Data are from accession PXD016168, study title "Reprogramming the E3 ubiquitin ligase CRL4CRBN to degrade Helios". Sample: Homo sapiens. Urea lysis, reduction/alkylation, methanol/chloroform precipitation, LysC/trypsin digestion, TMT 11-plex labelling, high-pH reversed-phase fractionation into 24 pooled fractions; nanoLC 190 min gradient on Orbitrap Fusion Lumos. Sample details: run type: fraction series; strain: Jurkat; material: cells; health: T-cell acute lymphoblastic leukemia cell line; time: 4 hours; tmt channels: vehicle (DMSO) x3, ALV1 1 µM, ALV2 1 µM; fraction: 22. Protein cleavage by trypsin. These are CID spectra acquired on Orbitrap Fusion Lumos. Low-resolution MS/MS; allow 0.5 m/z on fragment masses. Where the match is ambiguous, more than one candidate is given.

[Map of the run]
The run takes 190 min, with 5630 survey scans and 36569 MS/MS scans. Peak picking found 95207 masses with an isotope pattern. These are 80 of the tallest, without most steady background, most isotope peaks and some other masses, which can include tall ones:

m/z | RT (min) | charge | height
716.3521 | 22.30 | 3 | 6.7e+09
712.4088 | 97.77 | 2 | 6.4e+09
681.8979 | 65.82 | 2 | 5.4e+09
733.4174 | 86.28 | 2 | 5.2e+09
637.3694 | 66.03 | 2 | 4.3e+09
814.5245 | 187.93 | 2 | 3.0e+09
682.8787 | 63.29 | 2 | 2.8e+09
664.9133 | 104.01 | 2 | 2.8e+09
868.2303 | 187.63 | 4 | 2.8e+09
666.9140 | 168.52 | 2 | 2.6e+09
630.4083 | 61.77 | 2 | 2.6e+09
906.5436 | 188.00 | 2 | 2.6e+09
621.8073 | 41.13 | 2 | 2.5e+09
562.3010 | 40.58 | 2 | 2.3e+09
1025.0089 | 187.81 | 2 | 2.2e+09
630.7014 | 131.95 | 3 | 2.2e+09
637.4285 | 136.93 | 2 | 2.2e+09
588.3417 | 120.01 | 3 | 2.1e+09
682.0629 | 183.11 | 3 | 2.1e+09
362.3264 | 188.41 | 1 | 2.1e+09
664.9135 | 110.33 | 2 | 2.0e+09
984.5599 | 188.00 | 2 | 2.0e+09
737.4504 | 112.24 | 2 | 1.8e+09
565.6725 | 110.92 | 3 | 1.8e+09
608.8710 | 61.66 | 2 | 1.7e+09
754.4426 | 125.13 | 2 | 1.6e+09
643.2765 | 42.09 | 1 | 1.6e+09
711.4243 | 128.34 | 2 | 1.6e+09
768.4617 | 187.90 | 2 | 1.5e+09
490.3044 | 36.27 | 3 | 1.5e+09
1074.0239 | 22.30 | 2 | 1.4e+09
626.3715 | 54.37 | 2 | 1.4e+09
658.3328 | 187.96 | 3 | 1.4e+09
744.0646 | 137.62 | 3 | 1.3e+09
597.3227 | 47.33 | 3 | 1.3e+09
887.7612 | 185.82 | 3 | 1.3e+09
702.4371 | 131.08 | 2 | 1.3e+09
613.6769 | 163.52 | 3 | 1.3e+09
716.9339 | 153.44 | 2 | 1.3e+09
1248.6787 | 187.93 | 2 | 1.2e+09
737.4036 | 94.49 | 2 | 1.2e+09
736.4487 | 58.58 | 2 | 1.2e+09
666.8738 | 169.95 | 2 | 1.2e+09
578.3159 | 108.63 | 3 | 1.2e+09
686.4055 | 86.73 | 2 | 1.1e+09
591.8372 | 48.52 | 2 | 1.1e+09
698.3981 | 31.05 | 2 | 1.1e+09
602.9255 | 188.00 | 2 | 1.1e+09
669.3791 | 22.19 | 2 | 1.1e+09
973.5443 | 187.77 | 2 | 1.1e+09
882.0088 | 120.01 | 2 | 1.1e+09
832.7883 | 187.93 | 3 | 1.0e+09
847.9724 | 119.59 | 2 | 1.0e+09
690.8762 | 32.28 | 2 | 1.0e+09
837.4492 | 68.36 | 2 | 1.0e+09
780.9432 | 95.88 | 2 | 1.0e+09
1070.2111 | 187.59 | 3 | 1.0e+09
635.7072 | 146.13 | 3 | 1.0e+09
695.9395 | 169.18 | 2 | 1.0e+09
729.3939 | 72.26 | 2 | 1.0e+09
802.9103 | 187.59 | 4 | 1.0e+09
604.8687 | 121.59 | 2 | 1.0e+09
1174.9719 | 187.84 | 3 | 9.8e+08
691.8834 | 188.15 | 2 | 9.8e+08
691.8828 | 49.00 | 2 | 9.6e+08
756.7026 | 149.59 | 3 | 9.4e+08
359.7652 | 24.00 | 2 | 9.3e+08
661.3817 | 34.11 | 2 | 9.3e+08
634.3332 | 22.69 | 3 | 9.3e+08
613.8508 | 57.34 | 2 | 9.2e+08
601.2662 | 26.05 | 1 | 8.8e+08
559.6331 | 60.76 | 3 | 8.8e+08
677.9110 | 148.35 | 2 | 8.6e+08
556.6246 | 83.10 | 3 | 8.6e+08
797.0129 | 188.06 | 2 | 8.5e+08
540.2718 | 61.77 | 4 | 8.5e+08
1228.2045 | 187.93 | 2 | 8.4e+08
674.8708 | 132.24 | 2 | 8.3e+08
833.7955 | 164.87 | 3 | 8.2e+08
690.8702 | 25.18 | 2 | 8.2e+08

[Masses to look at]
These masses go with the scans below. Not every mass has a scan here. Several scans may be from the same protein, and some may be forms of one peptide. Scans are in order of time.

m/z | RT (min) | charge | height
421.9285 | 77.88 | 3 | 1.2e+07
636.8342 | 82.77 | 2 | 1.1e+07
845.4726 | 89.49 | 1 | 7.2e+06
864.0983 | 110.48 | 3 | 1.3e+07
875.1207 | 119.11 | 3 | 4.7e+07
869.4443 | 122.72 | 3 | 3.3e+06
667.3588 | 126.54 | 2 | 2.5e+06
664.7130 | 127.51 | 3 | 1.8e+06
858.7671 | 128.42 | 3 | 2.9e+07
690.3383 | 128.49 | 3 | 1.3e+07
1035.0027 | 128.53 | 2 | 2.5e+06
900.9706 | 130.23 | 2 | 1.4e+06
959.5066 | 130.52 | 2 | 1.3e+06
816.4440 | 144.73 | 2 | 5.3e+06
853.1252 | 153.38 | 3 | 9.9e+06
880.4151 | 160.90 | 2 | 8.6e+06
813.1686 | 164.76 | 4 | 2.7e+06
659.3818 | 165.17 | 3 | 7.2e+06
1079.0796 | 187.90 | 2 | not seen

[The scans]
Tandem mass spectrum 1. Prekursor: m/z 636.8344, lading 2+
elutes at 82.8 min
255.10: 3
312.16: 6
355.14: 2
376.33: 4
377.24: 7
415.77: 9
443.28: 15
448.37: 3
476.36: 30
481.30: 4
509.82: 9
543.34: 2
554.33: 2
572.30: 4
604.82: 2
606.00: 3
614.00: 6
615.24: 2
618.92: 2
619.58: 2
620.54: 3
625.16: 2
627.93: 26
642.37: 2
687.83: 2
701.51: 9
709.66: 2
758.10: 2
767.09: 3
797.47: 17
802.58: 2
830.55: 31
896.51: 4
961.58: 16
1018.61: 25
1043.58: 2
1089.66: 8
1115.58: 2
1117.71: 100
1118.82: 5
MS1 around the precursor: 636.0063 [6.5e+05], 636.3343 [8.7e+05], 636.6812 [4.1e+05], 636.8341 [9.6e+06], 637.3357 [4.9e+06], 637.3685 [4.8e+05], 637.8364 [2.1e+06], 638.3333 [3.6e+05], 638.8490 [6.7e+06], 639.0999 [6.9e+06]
Likeliest peptide: [TMT6plex]-FVPQEMGVH - firm, 99%
Protein: Filamin-B (FLNB, O75369)
Peak assignments: y2 at 255.10 | y3 at 312.16 | b1 at 377.24 | y4 at 443.28 | a2 at 448.37 | b2 at 476.36 | y5-H2O at 554.33 | y5 at 572.30 | parent-H2O^2+ at 627.93 | b4 at 701.51 | y7 at 797.47 | b5 at 830.55 | y8 at 896.51 | b6 at 961.58 | b7 at 1018.61 | a8 at 1089.66 | b8 at 1117.71 | b8 isotope at 1118.82

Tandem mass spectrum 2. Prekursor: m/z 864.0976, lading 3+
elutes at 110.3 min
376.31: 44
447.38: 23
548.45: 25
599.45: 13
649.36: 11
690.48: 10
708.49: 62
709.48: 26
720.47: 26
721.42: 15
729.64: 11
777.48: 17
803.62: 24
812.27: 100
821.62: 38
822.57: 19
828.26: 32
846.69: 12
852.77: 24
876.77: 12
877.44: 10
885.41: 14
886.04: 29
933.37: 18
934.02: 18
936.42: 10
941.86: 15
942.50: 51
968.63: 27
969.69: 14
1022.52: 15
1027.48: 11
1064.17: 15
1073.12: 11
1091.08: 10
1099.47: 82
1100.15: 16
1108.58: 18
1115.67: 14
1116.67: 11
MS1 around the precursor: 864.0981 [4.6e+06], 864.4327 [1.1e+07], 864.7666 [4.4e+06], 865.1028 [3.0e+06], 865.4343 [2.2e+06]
Likeliest peptide: [TMT6plex]-SM[Oxidation]ANAGPNTNGSQFFIC[Carbamidomethyl]TAK[TMT6plex] - firm, 99%
Protein: Peptidyl-prolyl cis-trans isomerase A (PPIA, P62937) (or a close relative)
Peak assignments: y1 at 376.31 | y2 at 447.38 | y3 at 548.45 | b4 at 649.36 | y4-H2O at 690.48 | y4 at 708.49 | y4 isotope at 709.48 | b5 at 720.47 | b5 isotope at 721.42 | b13-H2O^2+ at 729.64 | b6 at 777.48 | b14^2+ at 812.27 | y5 at 821.62 | y5 isotope at 822.57 | b15^2+ at 885.41 | y6 at 968.63 | y6 isotope at 969.69 | y18^2+ at 1064.17 | y7 at 1115.67 | y7 isotope at 1116.67

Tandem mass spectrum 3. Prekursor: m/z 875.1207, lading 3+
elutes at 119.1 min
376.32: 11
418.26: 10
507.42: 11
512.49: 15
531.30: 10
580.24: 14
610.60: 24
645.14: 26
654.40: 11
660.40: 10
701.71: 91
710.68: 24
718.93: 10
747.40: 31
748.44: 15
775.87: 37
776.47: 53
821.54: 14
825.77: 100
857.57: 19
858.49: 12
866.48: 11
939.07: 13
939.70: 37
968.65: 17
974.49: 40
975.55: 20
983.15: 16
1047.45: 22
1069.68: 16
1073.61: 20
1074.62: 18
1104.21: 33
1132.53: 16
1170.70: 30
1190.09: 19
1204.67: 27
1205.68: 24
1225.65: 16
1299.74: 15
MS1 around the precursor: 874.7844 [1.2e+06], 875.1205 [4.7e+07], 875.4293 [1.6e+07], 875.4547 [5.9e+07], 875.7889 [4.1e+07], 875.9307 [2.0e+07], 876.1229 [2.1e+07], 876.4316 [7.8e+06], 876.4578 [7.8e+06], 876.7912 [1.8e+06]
Likeliest peptide: [TMT6plex]-NGNHVANSPVSIMVVQSEIGDAR - firm, 99%
Protein: Filamin-B (FLNB, O75369)
Peak assignments: b5^2+ at 376.32 | y4 at 418.26 | b8^2+ at 512.49 | y5 at 531.30 | b10^2+ at 610.60 | b11-H2O^2+ at 645.14 | y6 at 660.40 | b12^2+ at 710.68 | y7 at 747.40 | y7 isotope at 748.44 | b13^2+ at 775.87 | b14^2+ at 825.77 | b16^2+ at 939.07 | y9 at 974.49 | y9 isotope at 975.55 | b18^2+ at 1047.45 | y10 at 1073.61 | b21^2+ at 1190.09 | y11 at 1204.67 | y11 isotope at 1205.68

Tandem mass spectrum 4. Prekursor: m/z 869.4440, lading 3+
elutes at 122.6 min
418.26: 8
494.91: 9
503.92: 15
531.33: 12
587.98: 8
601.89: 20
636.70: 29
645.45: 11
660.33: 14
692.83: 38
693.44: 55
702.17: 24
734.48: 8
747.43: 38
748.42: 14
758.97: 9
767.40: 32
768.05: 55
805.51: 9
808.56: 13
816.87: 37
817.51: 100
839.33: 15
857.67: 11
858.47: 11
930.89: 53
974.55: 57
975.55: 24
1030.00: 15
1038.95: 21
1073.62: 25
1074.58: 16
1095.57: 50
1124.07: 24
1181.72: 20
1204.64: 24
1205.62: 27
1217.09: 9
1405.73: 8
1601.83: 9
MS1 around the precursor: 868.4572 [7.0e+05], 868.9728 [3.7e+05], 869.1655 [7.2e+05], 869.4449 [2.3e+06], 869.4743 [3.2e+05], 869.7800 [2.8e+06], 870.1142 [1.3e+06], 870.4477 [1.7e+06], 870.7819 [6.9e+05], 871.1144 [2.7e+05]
Likeliest peptide: [TMT6plex]-N[Ammonia-loss]GNHVANSPVSIMVVQSEIGDAR - speculative, 30%; alternatively [TMT6plex]-NGN[Ammonia-loss]HVANSPVSIMVVQSEIGDAR - speculative, 30%; alternatively [TMT6plex]-NGNHVAN[Ammonia-loss]SPVSIMVVQSEIGDAR - speculative, 10%
Protein: Filamin-B (FLNB, O75369), if the peptide is right
Peak assignments for the first candidate: y4 at 418.26 | b8^2+ at 503.92 | y5 at 531.33 | b10^2+ at 601.89 | b11^2+ at 645.45 | y6 at 660.33 | b12^2+ at 702.17 | b5 at 734.48 | y7 at 747.43 | y7 isotope at 748.42 | b13^2+ at 767.40 | b6 at 805.51 | b14^2+ at 816.87 | b15-H2O^2+ at 857.67 | b16^2+ at 930.89 | y9 at 974.55 | y9 isotope at 975.55 | b18-H2O^2+ or b18-NH3^2+ at 1030.00 | b18^2+ at 1038.95 | y10 at 1073.62 | y10 isotope at 1074.58 | b20^2+ at 1124.07 | y11 at 1204.64 | b22^2+ at 1217.09

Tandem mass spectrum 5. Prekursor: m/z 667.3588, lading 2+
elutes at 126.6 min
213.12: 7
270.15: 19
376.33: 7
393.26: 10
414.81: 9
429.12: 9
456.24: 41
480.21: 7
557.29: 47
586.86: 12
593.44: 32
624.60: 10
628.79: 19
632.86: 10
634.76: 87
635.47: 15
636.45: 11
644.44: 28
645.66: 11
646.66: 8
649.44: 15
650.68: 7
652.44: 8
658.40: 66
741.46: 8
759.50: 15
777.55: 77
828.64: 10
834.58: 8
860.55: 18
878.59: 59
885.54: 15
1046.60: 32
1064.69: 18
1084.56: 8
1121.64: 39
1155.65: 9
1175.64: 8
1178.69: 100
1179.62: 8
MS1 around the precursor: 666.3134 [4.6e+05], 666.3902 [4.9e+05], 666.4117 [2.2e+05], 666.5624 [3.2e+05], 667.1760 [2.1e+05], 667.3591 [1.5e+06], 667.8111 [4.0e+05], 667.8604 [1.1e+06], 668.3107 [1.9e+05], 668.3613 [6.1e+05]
Likeliest peptide: [TMT6plex]-YSIAITWGGH - firm, 99%
Protein: Filamin-B (FLNB, O75369)
Peak assignments: y2 at 213.12 | y3 at 270.15 | b1 at 393.26 | y4 at 456.24 | b2 at 480.21 | y5 at 557.29 | b3 at 593.44 | y6-H2O at 652.44 | parent-H2O^2+ at 658.40 | y7 at 741.46 | b5-H2O at 759.50 | b5 at 777.55 | b6-H2O at 860.55 | b6 at 878.59 | b7-H2O at 1046.60 | b7 at 1064.69 | b8 at 1121.64 | b9 at 1178.69 | b9 isotope at 1179.62

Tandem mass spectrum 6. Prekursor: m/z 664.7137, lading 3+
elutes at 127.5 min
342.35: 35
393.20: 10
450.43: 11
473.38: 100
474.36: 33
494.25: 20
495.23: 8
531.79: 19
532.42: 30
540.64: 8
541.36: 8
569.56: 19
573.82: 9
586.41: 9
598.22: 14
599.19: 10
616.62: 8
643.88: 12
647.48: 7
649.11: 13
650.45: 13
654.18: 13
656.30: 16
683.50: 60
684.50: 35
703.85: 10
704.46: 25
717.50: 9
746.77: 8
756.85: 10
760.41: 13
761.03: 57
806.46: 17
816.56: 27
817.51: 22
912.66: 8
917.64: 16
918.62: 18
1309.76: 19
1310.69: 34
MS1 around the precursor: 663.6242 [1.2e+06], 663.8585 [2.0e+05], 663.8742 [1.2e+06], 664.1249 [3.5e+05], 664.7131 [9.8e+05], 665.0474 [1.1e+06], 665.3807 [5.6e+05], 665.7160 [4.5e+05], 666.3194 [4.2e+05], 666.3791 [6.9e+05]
Likeliest peptide: [TMT6plex]-M[Oxidation]QVLVTYGGDPIPK[TMT6plex] - firm, 99%
Protein: Filamin-B (FLNB, O75369)
Peak assignments: y4^2+ at 342.35 | y2 at 473.38 | y2 isotope at 474.36 | b7-H2O^2+ at 531.79 | b8^2+ at 569.56 | y3 or b3-H2O at 586.41 | b9^2+ at 598.22 | y4 at 683.50 | y4 isotope at 684.50 | b11^2+ at 703.85 | b4 at 717.50 | b12^2+ at 760.41 | b5 at 816.56 | y7 at 912.66 | b6 at 917.64 | b10 at 1309.76

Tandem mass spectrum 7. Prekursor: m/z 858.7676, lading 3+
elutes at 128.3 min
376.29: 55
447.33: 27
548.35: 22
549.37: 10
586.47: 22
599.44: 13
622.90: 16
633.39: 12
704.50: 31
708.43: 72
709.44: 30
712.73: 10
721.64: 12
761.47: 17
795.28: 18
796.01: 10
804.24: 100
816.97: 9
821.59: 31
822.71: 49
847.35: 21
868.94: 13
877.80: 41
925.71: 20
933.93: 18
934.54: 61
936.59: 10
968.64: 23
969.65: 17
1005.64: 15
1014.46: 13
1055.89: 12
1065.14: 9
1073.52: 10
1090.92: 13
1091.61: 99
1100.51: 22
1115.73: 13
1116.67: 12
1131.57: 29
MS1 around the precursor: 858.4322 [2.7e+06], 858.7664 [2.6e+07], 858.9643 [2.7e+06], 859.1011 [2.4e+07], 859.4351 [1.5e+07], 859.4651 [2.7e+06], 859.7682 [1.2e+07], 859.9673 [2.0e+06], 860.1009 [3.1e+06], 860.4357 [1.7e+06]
Compared with scan 2, the neutral mass is about 15.99 Da lighter. Shared peaks include that scan's y1, y2, y3, y4, y5, y6 and y7. Moved by the same mass, divided by the ion's charge: scan 2's b4 to 633.39, b5 to 704.50, b6 to 761.47, b14^2+ to 804.24, b15^2+ to 877.80.
Likeliest peptide: [TMT6plex]-SMANAGPNTNGSQFFIC[Carbamidomethyl]TAK[TMT6plex] - firm, 99%
Protein: Peptidyl-prolyl cis-trans isomerase A (PPIA, P62937) (or a close relative)
Peak assignments: y1 at 376.29 | y2 at 447.33 | y3 at 548.35 | y3 isotope at 549.37 | b11^2+ at 622.90 | b4 at 633.39 | b5 at 704.50 | y4 at 708.43 | y4 isotope at 709.44 | b13-H2O^2+ at 721.64 | b6 at 761.47 | b14^2+ at 804.24 | y5 at 821.59 | b15^2+ at 877.80 | b16^2+ at 933.93 | y6 at 968.64 | y6 isotope at 969.65 | b9 at 1073.52 | y7 at 1115.73

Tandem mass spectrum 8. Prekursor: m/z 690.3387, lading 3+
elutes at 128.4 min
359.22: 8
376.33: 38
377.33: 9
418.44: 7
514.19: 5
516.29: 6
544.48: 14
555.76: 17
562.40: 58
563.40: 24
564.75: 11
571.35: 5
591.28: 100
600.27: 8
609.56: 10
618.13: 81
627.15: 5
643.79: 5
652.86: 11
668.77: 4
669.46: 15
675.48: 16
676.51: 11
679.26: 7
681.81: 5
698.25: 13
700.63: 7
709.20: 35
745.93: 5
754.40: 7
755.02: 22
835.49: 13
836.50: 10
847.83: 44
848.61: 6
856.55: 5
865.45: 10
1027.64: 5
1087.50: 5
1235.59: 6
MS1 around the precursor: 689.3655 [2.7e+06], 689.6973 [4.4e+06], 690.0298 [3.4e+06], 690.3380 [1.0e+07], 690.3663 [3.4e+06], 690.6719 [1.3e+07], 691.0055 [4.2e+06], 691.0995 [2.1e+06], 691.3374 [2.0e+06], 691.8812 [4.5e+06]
Likeliest peptide: [TMT6plex]-EPENC[Carbamidomethyl]NNFC[Carbamidomethyl]LWK[TMT6plex] - firm, 99%
Protein: Nuclear exosome regulator NRDE2 (NRDE2, Q9H7Z3)
Peak assignments: b1 at 359.22 | y1 at 376.33 | y1 isotope at 377.33 | y4^2+ at 418.44 | b7^2+ at 544.48 | y2 at 562.40 | y2 isotope at 563.40 | b8^2+ at 618.13 | y3 at 675.48 | b9^2+ at 698.25 | b10^2+ at 754.40 | y4 at 835.49 | b11^2+ at 847.83 | b7 at 1087.50

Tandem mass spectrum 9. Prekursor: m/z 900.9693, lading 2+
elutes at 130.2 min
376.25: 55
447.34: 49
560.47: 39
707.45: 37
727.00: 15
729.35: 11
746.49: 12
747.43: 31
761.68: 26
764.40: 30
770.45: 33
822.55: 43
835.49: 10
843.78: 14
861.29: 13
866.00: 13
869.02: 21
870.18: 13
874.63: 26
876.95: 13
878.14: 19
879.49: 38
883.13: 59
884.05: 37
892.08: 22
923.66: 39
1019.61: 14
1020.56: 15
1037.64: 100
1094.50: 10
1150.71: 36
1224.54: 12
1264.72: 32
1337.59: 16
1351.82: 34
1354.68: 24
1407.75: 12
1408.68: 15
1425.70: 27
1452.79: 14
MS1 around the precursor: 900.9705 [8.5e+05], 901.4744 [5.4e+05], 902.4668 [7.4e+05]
Likeliest peptide: NFSTSNLNTDFLAK[TMT6plex] - firm, 99%
Protein: Mdm2-binding protein (MTBP, Q96DY7)
Peak assignments: y1 at 376.25 | y2 at 447.34 | y3 at 560.47 | y4 at 707.45 | y11^2+ at 727.00 | y12-H2O^2+ at 761.68 | b7 at 764.40 | y12^2+ at 770.45 | y5 at 822.55 | parent-H2O^2+ at 892.08 | y6 at 923.66 | y7-H2O at 1019.61 | y7-NH3 at 1020.56 | y7 at 1037.64 | b10 at 1094.50 | y8 at 1150.71 | b11-NH3 at 1224.54 | y9 at 1264.72 | b12-NH3 at 1337.59 | y10 at 1351.82 | b12 at 1354.68 | b13-H2O at 1407.75 | b13-NH3 at 1408.68 | b13 at 1425.70 | y11 at 1452.79

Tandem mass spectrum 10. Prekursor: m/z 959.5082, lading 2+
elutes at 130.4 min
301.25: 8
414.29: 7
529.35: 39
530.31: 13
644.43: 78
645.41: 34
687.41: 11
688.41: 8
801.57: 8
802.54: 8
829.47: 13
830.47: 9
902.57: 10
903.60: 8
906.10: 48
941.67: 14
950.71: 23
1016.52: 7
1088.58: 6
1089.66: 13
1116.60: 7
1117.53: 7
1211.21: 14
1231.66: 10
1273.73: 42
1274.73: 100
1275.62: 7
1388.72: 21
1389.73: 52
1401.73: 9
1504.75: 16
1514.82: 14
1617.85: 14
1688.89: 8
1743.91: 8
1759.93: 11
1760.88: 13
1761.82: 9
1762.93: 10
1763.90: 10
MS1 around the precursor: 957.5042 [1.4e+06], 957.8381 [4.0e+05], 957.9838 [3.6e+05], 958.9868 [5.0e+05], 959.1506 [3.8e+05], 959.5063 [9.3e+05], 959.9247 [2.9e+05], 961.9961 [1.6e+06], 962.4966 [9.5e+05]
Likeliest peptide: unknown

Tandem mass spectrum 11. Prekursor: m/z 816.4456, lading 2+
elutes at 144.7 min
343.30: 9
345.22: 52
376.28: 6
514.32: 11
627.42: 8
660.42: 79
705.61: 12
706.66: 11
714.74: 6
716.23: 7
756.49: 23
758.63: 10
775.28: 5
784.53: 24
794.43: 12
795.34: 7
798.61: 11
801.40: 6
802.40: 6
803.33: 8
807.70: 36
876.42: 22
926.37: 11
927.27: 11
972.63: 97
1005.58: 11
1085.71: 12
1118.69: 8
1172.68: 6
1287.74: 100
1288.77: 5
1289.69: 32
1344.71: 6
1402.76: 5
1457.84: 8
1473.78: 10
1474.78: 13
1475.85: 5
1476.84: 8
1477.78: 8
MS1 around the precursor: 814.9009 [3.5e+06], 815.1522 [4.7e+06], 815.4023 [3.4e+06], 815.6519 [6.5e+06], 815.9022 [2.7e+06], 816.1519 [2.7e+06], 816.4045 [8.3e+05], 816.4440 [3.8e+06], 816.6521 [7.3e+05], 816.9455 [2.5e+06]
Likeliest peptide: [TMT6plex]-IGNLQ[Deamidated]TDLSDGLR - firm, 99%
Protein: Filamin-B (FLNB, O75369)
Peak assignments: b1 at 343.30 | y3 at 345.22 | b3 at 514.32 | b4 at 627.42 | y6 at 660.42 | b5 at 756.49 | parent-H2O^2+ at 807.70 | y8 at 876.42 | b7 at 972.63 | y9 at 1005.58 | b8 at 1085.71 | y10 at 1118.69 | b9 at 1172.68 | b10 at 1287.74 | b10 isotope at 1288.77 | y12 at 1289.69 | b11 at 1344.71 | b12 at 1457.84

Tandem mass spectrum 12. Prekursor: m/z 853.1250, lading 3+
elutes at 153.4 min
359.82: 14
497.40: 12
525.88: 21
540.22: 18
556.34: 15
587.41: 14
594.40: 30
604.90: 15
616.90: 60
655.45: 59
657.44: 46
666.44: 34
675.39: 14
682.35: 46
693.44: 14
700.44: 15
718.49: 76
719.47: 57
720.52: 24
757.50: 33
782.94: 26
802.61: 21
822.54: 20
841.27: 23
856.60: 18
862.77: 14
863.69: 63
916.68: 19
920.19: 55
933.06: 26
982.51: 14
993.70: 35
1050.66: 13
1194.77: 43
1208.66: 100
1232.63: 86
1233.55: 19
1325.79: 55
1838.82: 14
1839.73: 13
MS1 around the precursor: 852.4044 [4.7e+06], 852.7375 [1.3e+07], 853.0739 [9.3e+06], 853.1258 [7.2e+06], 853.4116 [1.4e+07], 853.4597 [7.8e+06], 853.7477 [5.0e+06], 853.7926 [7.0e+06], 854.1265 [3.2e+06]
Likeliest peptide: [TMT6plex]-MLLIGVHGPTTPC[Carbamidomethyl]EEVSMK[TMT6plex] - firm, 99%
Protein: Filamin-B (FLNB, O75369)
Peak assignments: b7^2+ at 497.40 | b8^2+ at 525.88 | y7^2+ at 556.34 | b3 at 587.41 | y3 at 594.40 | y8^2+ at 604.90 | y9^2+ at 655.45 | b11-H2O^2+ at 666.44 | b11^2+ or y4-H2O at 675.39 | y4 at 693.44 | b4 at 700.44 | b5 at 757.50 | y12^2+ at 782.94 | y5 at 822.54 | b6 at 856.60 | b15^2+ at 933.06 | b16^2+ at 982.51 | b7 at 993.70 | b8 at 1050.66 | y8 at 1208.66

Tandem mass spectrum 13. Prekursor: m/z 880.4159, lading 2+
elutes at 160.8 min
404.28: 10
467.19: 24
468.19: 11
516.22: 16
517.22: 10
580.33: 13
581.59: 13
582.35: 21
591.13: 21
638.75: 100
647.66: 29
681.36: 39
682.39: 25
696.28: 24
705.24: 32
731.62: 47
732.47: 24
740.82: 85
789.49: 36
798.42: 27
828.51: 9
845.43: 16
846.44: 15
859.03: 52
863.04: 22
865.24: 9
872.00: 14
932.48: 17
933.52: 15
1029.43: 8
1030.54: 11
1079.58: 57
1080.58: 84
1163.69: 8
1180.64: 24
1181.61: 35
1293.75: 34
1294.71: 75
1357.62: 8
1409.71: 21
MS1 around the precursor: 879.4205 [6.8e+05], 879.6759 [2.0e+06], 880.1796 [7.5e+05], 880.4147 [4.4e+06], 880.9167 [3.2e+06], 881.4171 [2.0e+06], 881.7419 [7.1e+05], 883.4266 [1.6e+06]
Likeliest peptide: [TMT6plex]-SSPTENSFTLDADF - firm, 99%
Protein: Ribonucleoside-diphosphate reductase subunit M2 (RRM2, P31350)
Peak assignments: b2 at 404.28 | y4 at 467.19 | y5 at 580.33 | y6 at 681.36 | b5 at 731.62 | b5 isotope at 732.47 | y7 or b6-NH3 at 828.51 | b6 at 845.43 | b7 at 932.48 | y9 at 1029.43 | b8 at 1079.58 | b9 at 1180.64 | b10 at 1293.75

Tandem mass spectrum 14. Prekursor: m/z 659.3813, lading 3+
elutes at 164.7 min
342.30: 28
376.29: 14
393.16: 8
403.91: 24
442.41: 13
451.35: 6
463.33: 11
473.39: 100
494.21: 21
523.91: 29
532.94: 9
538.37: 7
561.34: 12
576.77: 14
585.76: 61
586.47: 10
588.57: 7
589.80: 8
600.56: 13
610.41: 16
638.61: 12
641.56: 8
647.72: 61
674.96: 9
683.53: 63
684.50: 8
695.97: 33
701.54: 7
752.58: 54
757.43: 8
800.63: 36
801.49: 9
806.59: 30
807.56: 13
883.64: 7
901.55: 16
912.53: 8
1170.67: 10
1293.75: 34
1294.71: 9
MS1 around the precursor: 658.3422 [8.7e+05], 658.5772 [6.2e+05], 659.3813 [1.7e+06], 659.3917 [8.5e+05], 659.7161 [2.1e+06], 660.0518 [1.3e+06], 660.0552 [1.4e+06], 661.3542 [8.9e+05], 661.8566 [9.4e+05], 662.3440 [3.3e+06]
Against scan 6, this peptide measures about 16.00 Da lighter. Shared peaks include that scan's y2, y4, y4^2+ and y7. Moved by the same mass, divided by the ion's charge: that scan's b4 to 701.54, b5 to 800.63, b6 to 901.55, b8^2+ to 561.34, b9^2+ to 589.80.
Likeliest peptide: [TMT6plex]-MQVLVTYGGDPIPK[TMT6plex] - firm, 99%
Protein: Filamin-B (FLNB, O75369)
Peak assignments: y4^2+ at 342.30 | y1 at 376.29 | b6^2+ at 451.35 | y2 at 473.39 | b7-H2O^2+ at 523.91 | b7^2+ at 532.94 | y8^2+ at 538.37 | b8^2+ at 561.34 | y3 at 586.47 | b3 at 588.57 | b9^2+ at 589.80 | y10^2+ or b10-H2O^2+ at 638.61 | b10^2+ at 647.72 | y4 at 683.53 | b11^2+ at 695.97 | b4 at 701.54 | b12^2+ at 752.58 | b5 at 800.63 | b5 isotope at 801.49 | b6-H2O at 883.64 | b6 at 901.55 | y7 at 912.53 | b10 at 1293.75 | b10 isotope at 1294.71

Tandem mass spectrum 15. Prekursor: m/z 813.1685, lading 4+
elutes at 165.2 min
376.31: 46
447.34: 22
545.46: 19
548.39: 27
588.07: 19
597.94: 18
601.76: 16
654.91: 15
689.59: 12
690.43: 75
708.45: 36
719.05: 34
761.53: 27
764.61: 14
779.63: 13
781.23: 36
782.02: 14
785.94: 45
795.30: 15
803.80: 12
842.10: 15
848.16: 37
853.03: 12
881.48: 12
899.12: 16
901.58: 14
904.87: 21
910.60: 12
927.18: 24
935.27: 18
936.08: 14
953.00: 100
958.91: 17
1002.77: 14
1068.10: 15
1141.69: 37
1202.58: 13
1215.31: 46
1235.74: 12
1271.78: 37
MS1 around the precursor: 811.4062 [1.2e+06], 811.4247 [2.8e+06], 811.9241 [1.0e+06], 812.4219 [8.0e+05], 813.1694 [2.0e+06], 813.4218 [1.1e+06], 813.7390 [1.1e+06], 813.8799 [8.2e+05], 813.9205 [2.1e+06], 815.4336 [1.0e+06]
Compared with scan 7, the neutral mass is about 675.36 Da heavier. The peaks in common include scan 7's y1, y2, y3 and y4. Shifted by that mass, divided by the ion's charge: that scan's b14^2+ to 1141.69 (b21^2+ here), b15^2+ to 1215.31 (b22^2+ here), b16^2+ to 1271.78 (b23^2+ here).
Likeliest peptide: [TMT6plex]-HTGPGILSMANAGPNTNGSQFFIC[Carbamidomethyl]TAK[TMT6plex] - good, 90%
Protein: Peptidyl-prolyl cis-trans isomerase A (PPIA, P62937)
Peak assignments: y1 at 376.31 | y2 at 447.34 | y3 at 548.39 | b10^2+ at 597.94 | b11^2+ at 654.91 | b12^2+ at 690.43 | y4 at 708.45 | b13^2+ at 719.05 | y15-H2O^2+ at 927.18 | b20^2+ at 1068.10 | b21^2+ at 1141.69 | b22^2+ at 1215.31 | b23^2+ at 1271.78

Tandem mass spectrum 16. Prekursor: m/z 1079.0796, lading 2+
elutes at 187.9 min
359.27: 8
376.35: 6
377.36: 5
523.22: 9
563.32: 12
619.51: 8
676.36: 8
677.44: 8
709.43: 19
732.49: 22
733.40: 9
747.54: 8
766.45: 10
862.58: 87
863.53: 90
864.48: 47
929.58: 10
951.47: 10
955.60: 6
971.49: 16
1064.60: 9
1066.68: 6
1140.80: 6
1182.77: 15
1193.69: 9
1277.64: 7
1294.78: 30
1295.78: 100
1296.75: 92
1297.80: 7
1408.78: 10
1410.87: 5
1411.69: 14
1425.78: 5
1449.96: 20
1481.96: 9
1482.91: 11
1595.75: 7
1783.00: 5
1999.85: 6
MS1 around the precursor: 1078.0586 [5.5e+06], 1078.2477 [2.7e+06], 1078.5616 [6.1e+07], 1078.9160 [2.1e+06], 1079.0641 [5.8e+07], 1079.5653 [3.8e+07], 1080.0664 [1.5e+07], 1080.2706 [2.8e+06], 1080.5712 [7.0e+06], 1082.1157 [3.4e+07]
Likeliest peptide: [TMT6plex]-EFLFNAIETMPC[Carbamidomethyl]VK[TMT6plex] - firm, 99%
Protein: Ribonucleoside-diphosphate reductase subunit M2 (RRM2, P31350)
Peak assignments: y1 at 376.35 | b3 at 619.51 | y4 at 732.49 | y4 isotope at 733.40 | b4 at 766.45 | b5-H2O at 862.58 | y5 at 863.53 | y5 isotope at 864.48 | b6 at 951.47 | b7 at 1064.60 | b8 at 1193.69 | b9 at 1294.78 | b10-NH3 at 1408.78 | b10 at 1425.78

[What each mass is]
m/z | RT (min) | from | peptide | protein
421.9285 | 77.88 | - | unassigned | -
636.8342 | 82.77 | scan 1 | [TMT6plex]-FVPQEMGVH | FLNB
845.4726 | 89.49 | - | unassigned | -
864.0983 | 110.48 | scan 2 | [TMT6plex]-SM[Oxidation]ANAGPNTNGSQFFIC[Carbamidomethyl]TAK[TMT6plex] | PPIA (or a close relative)
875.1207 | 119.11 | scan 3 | [TMT6plex]-NGNHVANSPVSIMVVQSEIGDAR | FLNB
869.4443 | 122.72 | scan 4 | [TMT6plex]-N[Ammonia-loss]GNHVANSPVSIMVVQSEIGDAR (only a guess) | FLNB, if the peptide is right
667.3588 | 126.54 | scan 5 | [TMT6plex]-YSIAITWGGH | FLNB
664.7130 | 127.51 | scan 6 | [TMT6plex]-M[Oxidation]QVLVTYGGDPIPK[TMT6plex] | FLNB
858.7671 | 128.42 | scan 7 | [TMT6plex]-SMANAGPNTNGSQFFIC[Carbamidomethyl]TAK[TMT6plex] | PPIA (or a close relative)
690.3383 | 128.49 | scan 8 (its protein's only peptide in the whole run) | [TMT6plex]-EPENC[Carbamidomethyl]NNFC[Carbamidomethyl]LWK[TMT6plex] | NRDE2 (rests on one peptide)
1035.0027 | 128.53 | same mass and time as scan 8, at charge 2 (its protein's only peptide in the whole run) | [TMT6plex]-EPENC[Carbamidomethyl]NNFC[Carbamidomethyl]LWK[TMT6plex] | NRDE2 (rests on one peptide)
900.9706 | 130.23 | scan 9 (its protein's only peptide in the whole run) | NFSTSNLNTDFLAK[TMT6plex] | MTBP (rests on one peptide)
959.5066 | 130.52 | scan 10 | unassigned | -
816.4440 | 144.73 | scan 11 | [TMT6plex]-IGNLQ[Deamidated]TDLSDGLR | FLNB
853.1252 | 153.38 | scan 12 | [TMT6plex]-MLLIGVHGPTTPC[Carbamidomethyl]EEVSMK[TMT6plex] | FLNB
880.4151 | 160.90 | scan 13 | [TMT6plex]-SSPTENSFTLDADF | RRM2
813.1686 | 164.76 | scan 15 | [TMT6plex]-HTGPGILSMANAGPNTNGSQFFIC[Carbamidomethyl]TAK[TMT6plex] | PPIA
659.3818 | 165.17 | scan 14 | [TMT6plex]-MQVLVTYGGDPIPK[TMT6plex] | FLNB
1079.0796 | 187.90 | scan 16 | [TMT6plex]-EFLFNAIETMPC[Carbamidomethyl]VK[TMT6plex] | RRM2

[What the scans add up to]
- Scans 1, 3, 5, 6, 11, 12 and 14: 6 peptides of Filamin-B (FLNB, O75369). These scans cover residues 37-49, 523-532, 918-931, 1981-2003, 2157-2165 and 2544-2562 of its 2602 residues. Scan 4 may belong here too.
- Scans 2, 7 and 15: 2 peptides of Peptidyl-prolyl cis-trans isomerase A (PPIA, P62937). These scans cover residues 92-118 of its 165 residues. 1 of the peptides could also come from a close relative.
- Scans 13 and 16: 2 peptides of Ribonucleoside-diphosphate reductase subunit M2 (RRM2, P31350). These scans cover residues 191-204 and 376-389 of its 389 residues.